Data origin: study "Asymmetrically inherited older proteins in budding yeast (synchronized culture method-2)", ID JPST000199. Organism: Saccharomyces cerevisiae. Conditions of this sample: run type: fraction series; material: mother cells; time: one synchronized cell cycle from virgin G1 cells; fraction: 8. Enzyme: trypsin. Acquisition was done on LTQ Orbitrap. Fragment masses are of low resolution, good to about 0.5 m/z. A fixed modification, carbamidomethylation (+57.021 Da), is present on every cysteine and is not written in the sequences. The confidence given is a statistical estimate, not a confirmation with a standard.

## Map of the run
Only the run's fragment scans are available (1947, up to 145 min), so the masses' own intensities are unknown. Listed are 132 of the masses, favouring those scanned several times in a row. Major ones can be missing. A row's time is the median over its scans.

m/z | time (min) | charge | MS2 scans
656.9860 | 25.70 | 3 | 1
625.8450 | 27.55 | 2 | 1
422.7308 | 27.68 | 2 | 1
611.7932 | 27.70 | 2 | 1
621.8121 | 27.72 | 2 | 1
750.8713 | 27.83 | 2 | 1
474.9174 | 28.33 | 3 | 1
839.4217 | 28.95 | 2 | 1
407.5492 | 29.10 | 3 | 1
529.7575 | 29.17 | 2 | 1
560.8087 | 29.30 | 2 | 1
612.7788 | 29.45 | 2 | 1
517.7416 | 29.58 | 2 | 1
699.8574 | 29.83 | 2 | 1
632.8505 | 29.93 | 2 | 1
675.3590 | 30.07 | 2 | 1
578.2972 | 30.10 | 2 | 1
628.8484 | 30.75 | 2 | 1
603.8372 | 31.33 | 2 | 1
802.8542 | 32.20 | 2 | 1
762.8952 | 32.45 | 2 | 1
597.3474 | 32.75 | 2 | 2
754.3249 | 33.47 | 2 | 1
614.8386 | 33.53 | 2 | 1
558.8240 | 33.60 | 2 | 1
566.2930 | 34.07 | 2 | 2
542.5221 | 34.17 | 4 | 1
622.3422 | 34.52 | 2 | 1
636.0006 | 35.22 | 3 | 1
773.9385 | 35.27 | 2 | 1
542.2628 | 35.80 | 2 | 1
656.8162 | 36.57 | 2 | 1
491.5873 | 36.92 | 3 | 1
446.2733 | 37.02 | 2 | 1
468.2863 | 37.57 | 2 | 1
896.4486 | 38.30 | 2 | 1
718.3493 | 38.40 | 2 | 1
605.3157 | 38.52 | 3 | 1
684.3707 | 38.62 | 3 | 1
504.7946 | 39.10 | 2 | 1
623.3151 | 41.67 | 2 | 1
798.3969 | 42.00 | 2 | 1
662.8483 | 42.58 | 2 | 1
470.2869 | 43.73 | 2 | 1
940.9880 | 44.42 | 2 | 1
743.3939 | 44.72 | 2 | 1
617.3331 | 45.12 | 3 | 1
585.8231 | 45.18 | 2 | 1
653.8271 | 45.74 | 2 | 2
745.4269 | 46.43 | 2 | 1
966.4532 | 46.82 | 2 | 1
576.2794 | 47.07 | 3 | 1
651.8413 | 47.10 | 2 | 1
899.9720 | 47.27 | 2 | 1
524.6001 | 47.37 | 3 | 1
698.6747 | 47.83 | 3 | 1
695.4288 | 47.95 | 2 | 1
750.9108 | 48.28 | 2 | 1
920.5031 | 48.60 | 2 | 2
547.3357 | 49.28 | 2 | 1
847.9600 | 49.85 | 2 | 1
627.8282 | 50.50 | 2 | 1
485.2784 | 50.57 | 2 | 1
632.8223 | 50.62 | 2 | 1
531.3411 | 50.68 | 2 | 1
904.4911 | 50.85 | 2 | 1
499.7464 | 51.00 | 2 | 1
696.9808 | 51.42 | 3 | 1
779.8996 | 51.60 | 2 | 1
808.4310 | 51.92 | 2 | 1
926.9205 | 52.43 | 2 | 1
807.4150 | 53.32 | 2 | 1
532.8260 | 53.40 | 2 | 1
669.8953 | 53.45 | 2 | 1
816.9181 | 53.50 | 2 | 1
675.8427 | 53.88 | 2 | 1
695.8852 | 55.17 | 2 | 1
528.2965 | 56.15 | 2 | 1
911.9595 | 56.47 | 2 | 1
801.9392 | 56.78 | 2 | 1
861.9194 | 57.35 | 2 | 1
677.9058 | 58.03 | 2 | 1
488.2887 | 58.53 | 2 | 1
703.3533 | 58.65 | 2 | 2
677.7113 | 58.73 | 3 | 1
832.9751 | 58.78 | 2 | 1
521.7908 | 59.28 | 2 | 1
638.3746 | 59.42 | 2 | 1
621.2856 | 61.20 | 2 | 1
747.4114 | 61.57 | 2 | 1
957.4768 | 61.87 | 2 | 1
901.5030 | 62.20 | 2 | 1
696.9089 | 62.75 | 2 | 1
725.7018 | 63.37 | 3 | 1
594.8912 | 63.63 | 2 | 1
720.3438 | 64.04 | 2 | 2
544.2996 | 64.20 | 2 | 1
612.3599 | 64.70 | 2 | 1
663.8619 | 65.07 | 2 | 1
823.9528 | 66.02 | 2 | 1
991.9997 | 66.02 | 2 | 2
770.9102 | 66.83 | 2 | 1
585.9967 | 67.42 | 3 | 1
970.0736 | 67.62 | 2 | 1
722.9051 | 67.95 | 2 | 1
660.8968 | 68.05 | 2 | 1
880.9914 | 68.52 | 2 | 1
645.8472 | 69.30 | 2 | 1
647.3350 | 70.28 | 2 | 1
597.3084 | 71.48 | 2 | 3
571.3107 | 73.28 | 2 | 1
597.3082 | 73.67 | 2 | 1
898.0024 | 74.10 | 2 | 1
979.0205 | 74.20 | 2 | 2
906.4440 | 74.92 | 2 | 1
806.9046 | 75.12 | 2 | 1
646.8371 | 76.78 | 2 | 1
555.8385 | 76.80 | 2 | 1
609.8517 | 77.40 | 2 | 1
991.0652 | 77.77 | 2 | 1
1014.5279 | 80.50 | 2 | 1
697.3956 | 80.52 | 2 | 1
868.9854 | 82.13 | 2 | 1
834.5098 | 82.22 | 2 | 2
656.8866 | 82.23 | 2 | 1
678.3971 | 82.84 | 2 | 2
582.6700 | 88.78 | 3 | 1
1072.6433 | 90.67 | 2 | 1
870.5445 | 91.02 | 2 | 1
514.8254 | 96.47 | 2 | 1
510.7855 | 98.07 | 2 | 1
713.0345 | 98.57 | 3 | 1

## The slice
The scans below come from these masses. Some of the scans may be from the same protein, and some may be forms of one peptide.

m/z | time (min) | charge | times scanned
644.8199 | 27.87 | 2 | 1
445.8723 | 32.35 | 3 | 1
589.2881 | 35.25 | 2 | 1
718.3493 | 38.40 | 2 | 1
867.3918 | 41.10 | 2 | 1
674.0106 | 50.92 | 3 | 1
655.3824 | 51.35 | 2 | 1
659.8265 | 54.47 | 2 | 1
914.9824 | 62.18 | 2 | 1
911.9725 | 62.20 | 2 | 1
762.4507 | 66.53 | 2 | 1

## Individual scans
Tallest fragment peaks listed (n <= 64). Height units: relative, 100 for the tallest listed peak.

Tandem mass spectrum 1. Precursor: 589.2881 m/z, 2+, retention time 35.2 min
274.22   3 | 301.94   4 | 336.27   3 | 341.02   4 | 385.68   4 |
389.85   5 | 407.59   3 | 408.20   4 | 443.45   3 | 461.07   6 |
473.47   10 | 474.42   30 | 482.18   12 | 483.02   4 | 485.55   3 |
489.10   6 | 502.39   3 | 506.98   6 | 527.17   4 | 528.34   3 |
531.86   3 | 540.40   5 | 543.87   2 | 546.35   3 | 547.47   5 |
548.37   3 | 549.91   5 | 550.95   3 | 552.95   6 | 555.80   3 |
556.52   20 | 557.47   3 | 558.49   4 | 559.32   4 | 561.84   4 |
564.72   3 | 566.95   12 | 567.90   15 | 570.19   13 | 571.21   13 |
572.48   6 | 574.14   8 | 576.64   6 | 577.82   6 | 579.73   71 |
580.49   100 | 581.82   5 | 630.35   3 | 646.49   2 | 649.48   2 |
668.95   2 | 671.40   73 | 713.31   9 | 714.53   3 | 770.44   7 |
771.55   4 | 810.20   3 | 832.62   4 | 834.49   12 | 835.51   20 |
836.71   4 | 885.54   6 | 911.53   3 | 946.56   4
ID: EYDVPYHVR
Confidence: very high, 99%
Not ruled out: nothing close
From: DNA polymerase epsilon catalytic subunit A (POL2, P21951)
Fragment assignments:
ion	m/z
y2	274.22
y5	671.40
y6	770.44
y7	885.54
b3	408.20
precursor-H2O++	580.49
y6 isotope	771.55

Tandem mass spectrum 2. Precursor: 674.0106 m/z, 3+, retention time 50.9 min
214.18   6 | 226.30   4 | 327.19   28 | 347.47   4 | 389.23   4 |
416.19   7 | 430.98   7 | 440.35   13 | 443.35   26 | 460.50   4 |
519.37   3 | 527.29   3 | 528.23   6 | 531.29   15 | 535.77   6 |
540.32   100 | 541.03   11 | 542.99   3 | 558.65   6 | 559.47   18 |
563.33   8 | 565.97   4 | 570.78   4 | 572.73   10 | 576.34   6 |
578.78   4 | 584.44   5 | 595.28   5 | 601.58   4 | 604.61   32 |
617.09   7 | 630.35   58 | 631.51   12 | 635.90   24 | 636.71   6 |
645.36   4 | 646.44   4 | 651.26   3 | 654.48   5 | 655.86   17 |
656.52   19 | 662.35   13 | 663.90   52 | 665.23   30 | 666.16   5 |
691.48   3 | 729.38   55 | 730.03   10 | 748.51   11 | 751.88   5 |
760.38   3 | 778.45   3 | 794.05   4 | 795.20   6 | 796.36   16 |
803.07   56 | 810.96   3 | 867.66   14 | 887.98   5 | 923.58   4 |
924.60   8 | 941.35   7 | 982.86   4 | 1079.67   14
ID: DGNEFMLK[Label:13C(6)]PPHGDGLPQR[Label:13C(6)]
Confidence: very high, 99%
Not ruled out: nothing close
From: Aconitate hydratase, mitochondrial (ACO1, P19414)
Fragment assignments:
ion	m/z
y4	519.37
y5	576.34
y6	691.48
y7	748.51
y10	1079.67
y10++	540.32
y12++	663.90
y13++	729.38
y14++	803.07
y15++	867.66
y17+++	635.90
b4	416.19
b5	563.33
b12++	665.23
y10-H2O++	531.29
b8-H2O	923.58
b12-H2O++	656.52
y8++ or y12+++	443.35
b10-H2O++ or y5-NH3	559.47

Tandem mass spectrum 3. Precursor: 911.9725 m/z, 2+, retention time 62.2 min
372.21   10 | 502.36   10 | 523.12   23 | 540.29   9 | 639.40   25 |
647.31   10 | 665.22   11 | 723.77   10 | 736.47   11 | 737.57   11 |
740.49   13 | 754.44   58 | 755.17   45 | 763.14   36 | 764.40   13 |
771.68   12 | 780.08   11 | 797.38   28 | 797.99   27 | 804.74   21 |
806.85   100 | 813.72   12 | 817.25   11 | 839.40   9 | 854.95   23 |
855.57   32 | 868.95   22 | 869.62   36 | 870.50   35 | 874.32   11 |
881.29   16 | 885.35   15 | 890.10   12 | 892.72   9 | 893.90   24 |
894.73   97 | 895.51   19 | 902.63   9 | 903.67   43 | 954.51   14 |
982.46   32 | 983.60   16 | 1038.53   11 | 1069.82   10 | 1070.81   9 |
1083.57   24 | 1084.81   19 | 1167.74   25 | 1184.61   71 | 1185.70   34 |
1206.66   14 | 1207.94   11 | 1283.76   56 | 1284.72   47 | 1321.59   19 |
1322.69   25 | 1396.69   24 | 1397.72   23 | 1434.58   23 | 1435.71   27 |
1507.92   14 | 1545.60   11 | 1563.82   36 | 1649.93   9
ID: NPSQIVTTLDHDIQNK
Confidence: very high, 99%
Not ruled out: nothing close
From: Homoaconitase, mitochondrial (LYS4, P49367)
Fragment assignments:
ion	m/z
y4	502.36
y6	754.44
y7	869.62
y8	982.46
y9	1083.57
y10	1184.61
y11	1283.76
y12	1396.69
y13++	763.14
y14++	806.85
y15++	854.95
b5	540.29
b6	639.40
b7	740.49
b9	954.51
b11	1206.66
b12	1321.59
y3-NH3	372.21
y6-H2O	736.47
y8 isotope	983.60
y10 isotope	1185.70
y11 isotope	1284.72
y12 isotope	1397.72

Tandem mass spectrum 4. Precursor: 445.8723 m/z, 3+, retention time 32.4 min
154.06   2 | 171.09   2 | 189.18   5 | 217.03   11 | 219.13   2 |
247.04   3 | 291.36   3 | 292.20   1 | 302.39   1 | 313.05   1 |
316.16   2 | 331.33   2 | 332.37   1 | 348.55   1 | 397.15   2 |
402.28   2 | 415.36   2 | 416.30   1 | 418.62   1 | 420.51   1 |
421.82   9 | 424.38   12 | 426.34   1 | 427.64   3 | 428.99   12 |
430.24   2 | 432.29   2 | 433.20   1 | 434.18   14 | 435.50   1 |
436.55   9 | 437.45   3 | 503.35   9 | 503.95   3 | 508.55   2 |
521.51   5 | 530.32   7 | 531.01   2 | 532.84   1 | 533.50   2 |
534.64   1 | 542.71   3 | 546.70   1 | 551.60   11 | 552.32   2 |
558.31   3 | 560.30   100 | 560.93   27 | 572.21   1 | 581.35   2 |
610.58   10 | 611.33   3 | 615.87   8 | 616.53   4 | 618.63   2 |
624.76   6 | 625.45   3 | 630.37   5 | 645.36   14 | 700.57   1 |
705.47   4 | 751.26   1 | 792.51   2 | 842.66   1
ID: SENYHGDSIWK
Confidence: very high, 99%
Not ruled out: nothing close
From: Nucleoporin NUP120 (NUP120, P35729)
Fragment assignments:
ion	m/z
y6	705.47
y7++	421.82
y8++	503.35
y9++	560.30
y10++	624.76
b2	217.03
b7++	402.28
y5-H2O	630.37
b8-H2O++	436.55
a2	189.18
y9-H2O++ or y9-NH3++	551.60

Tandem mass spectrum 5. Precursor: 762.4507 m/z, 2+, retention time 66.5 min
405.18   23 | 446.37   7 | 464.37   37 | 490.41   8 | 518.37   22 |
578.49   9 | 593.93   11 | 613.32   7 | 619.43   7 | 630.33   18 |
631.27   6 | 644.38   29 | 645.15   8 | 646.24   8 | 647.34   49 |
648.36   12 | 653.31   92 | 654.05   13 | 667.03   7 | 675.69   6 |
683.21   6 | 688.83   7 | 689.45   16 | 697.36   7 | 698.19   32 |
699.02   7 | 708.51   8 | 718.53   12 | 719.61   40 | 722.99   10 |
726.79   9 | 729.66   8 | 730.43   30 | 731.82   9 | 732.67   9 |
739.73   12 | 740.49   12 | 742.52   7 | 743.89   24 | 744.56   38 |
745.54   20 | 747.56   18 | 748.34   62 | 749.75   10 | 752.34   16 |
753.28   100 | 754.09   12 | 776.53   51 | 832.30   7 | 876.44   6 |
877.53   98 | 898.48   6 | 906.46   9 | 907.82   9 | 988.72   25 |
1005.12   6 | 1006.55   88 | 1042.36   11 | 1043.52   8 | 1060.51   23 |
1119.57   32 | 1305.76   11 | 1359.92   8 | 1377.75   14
ID: none found

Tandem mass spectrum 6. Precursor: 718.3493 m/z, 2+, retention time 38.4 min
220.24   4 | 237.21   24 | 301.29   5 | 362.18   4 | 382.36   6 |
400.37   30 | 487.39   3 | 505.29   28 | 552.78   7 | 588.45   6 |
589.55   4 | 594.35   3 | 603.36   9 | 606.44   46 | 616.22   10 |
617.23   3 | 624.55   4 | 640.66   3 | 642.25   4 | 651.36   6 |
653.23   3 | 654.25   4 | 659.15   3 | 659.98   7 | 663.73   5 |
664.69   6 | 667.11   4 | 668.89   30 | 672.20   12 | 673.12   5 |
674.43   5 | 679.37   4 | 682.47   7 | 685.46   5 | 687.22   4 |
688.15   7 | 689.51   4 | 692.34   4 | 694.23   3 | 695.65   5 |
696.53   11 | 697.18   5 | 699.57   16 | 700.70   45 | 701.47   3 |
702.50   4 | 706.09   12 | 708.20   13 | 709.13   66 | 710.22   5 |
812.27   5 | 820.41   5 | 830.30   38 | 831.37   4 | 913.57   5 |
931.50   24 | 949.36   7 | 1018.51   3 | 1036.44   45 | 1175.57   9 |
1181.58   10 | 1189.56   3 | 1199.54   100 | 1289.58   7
ID: VHYSEVDTPFNK
Confidence: very high, 99%
Not ruled out: nothing close
From: THO complex subunit MFT1 (MFT1, P33441)
Fragment assignments:
ion	m/z
y4	505.29
y5	606.44
y7	820.41
y8	949.36
y9	1036.44
y10	1199.54
y11++	668.89
b2	237.21
b3	400.37
b5	616.22
b7	830.30
b8	931.50
b10	1175.57
b11	1289.58
y9-H2O	1018.51
y10-H2O	1181.58
b3-H2O	382.36
b6-H2O	697.18
b7-H2O	812.27
precursor-H2O++	709.13
b5 isotope	617.23
b7 isotope	831.37

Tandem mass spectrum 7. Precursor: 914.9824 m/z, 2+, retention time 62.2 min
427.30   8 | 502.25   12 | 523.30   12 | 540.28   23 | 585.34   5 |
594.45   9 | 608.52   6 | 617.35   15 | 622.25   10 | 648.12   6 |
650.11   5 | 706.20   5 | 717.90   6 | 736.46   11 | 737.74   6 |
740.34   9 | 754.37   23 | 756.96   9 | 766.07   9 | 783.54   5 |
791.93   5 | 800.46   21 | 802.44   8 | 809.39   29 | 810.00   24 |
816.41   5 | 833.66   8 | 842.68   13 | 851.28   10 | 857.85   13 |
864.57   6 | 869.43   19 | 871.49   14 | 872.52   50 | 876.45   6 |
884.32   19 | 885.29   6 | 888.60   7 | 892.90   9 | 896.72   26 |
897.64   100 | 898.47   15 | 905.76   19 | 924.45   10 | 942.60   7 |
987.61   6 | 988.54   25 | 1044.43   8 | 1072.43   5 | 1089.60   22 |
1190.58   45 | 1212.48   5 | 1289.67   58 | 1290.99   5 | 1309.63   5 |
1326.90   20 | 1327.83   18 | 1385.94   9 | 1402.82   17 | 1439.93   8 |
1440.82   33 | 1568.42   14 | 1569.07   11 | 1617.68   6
Relative to scan 3, the neutral mass is about 6.02 Da heavier. Shared peaks include that scan's b5 and b7. Moved by the same mass: that scan's y8 to 988.54, y9 to 1089.60, y10 to 1190.58, y11 to 1289.67, y12 to 1402.82.
ID: NPSQIVTTLDHDIQNK[Label:13C(6)]
Confidence: very high, 99%
Not ruled out: nothing close
From: Homoaconitase, mitochondrial (LYS4, P49367)
Fragment assignments:
ion	m/z
y8	988.54
y9	1089.60
y10	1190.58
y11	1289.67
y12	1402.82
y13++	766.07
y14++	809.39
b4	427.30
b5	540.28
b7	740.34
b13++	717.90
y13-H2O++	756.96
y14-H2O++	800.46
b5-NH3	523.30
b6-NH3	622.25

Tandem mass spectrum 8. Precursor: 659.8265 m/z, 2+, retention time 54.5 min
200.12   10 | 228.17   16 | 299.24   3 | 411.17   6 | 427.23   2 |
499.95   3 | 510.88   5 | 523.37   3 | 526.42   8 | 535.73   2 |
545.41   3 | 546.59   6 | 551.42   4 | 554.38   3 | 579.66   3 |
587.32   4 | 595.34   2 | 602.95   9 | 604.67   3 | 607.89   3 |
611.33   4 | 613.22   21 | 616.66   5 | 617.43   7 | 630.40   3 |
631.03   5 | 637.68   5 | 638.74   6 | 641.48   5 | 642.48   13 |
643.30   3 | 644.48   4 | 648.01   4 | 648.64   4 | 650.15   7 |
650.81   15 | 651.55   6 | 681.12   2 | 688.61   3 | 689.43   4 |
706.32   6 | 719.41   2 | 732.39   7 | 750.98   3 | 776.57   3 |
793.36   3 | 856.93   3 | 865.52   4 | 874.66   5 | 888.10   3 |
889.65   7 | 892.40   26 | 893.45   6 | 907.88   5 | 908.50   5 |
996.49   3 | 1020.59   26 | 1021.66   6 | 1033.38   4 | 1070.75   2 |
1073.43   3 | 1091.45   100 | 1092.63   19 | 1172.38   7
ID: NIAQCLSDYTK[Label:13C(6)]
Confidence: very high, 98%
Not ruled out: nothing close
From: Nucleoporin NUP192 (NUP192, P47054)
Fragment assignments:
ion	m/z
y6	732.39
y7	892.40
y8	1020.59
y9	1091.45
y10++	602.95
b2	228.17
b3	299.24
b4	427.23
b5	587.32
y9-H2O	1073.43
a2	200.12
precursor-H2O++	650.81
y7 isotope	893.45
y8 isotope	1021.66
y9 isotope	1092.63

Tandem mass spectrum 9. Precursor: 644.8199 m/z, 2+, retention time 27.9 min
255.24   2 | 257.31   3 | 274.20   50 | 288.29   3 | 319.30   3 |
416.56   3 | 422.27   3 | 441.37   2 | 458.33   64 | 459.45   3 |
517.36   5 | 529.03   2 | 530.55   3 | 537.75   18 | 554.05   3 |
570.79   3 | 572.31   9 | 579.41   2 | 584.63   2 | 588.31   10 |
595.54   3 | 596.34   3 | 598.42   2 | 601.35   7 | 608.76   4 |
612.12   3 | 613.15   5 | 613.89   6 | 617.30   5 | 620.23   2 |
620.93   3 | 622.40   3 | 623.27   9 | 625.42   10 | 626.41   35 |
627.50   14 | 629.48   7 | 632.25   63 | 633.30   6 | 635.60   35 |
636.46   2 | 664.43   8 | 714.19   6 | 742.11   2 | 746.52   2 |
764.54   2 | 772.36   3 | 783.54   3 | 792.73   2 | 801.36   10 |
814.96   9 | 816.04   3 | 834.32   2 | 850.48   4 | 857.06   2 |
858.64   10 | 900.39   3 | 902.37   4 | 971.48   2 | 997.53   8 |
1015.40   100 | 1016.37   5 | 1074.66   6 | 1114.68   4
ID: ITSEGHFQDVR
Confidence: very high, 99%
Not ruled out: nothing close
From: NADPH-dependent diflavin oxidoreductase 1 (TAH18, Q12181)
Fragment assignments:
ion	m/z
y4	517.36
y5	664.43
y6	801.36
y7	858.64
y9	1074.66
y9++	537.75
y10++	588.31
b6	625.42
b7	772.36
b8	900.39
b9	1015.40
b10	1114.68
y2-NH3	257.31
y6-H2O	783.54
b9-H2O	997.53
y2 or a3	274.20
precursor-H2O++	635.60
b9 isotope	1016.37

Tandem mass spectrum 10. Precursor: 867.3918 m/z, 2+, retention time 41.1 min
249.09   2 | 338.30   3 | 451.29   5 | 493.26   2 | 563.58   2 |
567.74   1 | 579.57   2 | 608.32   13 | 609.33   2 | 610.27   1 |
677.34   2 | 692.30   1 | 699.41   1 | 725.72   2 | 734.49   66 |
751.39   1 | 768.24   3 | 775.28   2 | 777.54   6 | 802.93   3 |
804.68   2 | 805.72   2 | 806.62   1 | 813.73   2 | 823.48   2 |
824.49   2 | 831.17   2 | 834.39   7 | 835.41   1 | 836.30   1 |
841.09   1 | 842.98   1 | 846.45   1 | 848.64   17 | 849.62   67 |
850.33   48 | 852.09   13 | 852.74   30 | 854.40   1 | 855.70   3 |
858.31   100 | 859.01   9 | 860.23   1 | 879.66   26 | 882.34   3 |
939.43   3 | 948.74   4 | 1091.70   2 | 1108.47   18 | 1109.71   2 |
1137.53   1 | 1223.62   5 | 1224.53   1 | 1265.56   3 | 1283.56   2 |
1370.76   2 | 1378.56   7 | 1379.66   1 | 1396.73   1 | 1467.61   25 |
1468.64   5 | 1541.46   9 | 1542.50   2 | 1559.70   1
ID: EHPFDCNGPTQIYR
Confidence: very high, 99%
Not ruled out: nothing close
From: Low specificity L-threonine aldolase (GLY1, P37303)
Fragment assignments:
ion	m/z
y2	338.30
y3	451.29
y6	777.54
y7	834.39
y8	948.74
y9	1108.47
y10	1223.62
y11	1370.76
y12	1467.61
y12++	734.49
y13++	802.93
b5-H2O	608.32
b6-H2O	768.24
b7-H2O	882.34
b8-H2O	939.43
b11-H2O	1265.56
b12-H2O	1378.56
b13-H2O	1541.46
precursor-H2O++	858.31
b5-H2O isotope	609.33
y7 isotope	835.41
y10 isotope	1224.53
y12 isotope	1468.64
b13-H2O isotope	1542.50

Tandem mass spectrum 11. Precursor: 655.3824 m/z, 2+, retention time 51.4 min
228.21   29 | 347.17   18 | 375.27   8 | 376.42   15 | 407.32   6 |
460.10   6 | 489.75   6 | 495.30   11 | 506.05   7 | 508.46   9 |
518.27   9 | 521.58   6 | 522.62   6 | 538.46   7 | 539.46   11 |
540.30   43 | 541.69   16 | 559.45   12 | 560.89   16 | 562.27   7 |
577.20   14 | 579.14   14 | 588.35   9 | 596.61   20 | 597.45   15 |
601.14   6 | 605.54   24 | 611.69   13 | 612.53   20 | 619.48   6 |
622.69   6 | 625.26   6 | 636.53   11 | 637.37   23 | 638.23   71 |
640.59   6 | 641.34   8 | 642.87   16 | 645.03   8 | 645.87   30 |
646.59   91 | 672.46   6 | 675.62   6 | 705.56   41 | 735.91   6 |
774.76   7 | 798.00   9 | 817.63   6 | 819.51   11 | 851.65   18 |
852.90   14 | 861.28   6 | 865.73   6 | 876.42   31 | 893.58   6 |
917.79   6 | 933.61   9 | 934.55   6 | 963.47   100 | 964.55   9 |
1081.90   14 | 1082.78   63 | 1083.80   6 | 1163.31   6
ID: FFIKGAAEIVSK
Confidence: moderate, 70%
Not ruled out: nothing close
From: Calcium-transporting ATPase 2 (PMC1, P38929), if the peptide is right
Fragment assignments:
ion	m/z
b4-H2O	518.27
y10++ or a4	508.46
precursor-H2O++	646.59

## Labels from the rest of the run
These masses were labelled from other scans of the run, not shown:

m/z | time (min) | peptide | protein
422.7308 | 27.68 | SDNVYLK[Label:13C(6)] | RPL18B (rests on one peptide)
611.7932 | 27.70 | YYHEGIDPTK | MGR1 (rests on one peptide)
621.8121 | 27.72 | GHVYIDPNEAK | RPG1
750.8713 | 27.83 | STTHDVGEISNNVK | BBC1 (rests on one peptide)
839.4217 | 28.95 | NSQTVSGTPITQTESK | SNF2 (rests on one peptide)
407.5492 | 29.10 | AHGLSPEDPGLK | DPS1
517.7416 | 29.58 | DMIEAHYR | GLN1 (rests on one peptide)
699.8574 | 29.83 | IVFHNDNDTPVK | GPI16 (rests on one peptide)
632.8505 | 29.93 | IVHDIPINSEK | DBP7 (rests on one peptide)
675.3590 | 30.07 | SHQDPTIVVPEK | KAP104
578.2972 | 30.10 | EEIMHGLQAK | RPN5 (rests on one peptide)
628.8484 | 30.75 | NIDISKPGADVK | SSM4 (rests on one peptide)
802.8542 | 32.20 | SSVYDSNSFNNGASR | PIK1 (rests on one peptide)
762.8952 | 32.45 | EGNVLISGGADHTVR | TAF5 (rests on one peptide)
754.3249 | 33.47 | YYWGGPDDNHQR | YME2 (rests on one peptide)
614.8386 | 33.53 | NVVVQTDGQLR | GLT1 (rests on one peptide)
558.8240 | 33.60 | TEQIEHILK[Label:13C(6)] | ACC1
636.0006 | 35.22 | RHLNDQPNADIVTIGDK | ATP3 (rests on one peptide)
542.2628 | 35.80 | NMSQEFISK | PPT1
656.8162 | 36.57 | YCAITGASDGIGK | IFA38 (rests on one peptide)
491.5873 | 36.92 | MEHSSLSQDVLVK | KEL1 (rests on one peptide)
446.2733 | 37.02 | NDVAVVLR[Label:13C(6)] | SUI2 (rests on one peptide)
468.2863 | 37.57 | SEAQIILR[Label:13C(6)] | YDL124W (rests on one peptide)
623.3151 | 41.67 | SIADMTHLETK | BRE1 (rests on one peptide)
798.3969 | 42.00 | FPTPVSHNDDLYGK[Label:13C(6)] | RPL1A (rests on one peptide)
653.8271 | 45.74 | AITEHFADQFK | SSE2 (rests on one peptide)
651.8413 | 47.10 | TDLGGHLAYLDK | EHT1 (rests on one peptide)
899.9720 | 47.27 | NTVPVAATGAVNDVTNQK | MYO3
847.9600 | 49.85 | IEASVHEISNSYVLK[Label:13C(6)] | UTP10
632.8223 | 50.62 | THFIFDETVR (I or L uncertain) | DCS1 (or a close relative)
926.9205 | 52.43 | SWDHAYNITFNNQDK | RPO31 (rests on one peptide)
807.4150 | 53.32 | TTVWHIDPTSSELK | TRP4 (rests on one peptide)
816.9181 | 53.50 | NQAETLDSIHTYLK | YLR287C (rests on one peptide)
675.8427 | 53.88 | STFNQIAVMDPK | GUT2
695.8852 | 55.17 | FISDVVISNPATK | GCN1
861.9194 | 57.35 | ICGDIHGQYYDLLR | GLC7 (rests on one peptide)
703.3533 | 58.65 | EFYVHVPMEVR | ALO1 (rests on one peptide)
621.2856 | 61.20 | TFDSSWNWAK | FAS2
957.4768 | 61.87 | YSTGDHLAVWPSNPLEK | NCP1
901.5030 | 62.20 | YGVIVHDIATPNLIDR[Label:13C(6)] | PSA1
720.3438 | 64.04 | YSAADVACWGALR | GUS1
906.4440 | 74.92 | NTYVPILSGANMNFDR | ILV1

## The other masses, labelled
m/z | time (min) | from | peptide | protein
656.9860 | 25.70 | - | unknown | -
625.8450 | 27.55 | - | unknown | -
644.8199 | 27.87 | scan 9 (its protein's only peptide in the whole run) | ITSEGHFQDVR | TAH18 (rests on one peptide)
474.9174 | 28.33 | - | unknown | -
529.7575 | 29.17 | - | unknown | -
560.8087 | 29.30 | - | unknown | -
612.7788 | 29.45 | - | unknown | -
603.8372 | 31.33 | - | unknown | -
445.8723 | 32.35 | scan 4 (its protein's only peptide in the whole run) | SENYHGDSIWK | NUP120 (rests on one peptide)
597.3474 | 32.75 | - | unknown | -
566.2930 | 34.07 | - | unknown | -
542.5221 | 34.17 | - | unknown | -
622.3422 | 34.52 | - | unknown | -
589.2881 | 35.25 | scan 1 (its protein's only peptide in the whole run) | EYDVPYHVR | POL2 (rests on one peptide)
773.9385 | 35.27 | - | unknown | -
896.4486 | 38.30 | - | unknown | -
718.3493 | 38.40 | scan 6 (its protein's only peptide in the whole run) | VHYSEVDTPFNK | MFT1 (rests on one peptide)
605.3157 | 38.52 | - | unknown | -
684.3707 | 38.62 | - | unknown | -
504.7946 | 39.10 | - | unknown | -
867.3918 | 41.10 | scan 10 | EHPFDCNGPTQIYR | GLY1
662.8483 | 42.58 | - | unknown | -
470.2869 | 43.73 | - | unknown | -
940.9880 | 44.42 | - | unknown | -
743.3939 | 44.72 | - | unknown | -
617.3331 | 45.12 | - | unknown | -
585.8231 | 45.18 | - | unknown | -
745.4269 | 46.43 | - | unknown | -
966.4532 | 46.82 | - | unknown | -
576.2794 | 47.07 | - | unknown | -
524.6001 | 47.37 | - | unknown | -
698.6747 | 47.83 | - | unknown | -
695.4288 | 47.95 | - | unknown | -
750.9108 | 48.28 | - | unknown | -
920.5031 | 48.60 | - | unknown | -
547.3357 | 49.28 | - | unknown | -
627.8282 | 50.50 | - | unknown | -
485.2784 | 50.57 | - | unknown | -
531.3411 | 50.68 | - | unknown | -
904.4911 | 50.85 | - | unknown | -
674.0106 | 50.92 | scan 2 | DGNEFMLK[Label:13C(6)]PPHGDGLPQR[Label:13C(6)] | ACO1
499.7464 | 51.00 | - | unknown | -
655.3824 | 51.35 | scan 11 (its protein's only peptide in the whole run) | FFIKGAAEIVSK (uncertain) | PMC1, if the peptide is right (rests on one peptide)
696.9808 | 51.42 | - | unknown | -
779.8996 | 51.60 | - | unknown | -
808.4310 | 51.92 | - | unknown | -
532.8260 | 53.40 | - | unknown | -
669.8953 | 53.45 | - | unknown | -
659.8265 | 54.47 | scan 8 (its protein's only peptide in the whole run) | NIAQCLSDYTK[Label:13C(6)] | NUP192 (rests on one peptide)
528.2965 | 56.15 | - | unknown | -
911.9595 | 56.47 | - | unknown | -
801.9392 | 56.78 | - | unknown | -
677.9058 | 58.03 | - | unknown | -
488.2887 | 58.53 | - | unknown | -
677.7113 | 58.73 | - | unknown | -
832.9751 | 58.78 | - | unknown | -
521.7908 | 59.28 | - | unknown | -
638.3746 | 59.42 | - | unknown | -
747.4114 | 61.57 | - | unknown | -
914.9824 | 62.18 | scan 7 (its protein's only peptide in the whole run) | NPSQIVTTLDHDIQNK[Label:13C(6)] | LYS4 (rests on one peptide)
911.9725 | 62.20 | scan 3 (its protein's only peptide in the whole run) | NPSQIVTTLDHDIQNK | LYS4 (rests on one peptide)
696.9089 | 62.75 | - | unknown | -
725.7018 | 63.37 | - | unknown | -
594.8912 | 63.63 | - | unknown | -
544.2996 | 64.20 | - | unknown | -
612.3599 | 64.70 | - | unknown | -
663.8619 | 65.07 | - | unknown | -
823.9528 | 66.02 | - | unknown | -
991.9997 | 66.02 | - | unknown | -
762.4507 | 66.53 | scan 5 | unknown | -
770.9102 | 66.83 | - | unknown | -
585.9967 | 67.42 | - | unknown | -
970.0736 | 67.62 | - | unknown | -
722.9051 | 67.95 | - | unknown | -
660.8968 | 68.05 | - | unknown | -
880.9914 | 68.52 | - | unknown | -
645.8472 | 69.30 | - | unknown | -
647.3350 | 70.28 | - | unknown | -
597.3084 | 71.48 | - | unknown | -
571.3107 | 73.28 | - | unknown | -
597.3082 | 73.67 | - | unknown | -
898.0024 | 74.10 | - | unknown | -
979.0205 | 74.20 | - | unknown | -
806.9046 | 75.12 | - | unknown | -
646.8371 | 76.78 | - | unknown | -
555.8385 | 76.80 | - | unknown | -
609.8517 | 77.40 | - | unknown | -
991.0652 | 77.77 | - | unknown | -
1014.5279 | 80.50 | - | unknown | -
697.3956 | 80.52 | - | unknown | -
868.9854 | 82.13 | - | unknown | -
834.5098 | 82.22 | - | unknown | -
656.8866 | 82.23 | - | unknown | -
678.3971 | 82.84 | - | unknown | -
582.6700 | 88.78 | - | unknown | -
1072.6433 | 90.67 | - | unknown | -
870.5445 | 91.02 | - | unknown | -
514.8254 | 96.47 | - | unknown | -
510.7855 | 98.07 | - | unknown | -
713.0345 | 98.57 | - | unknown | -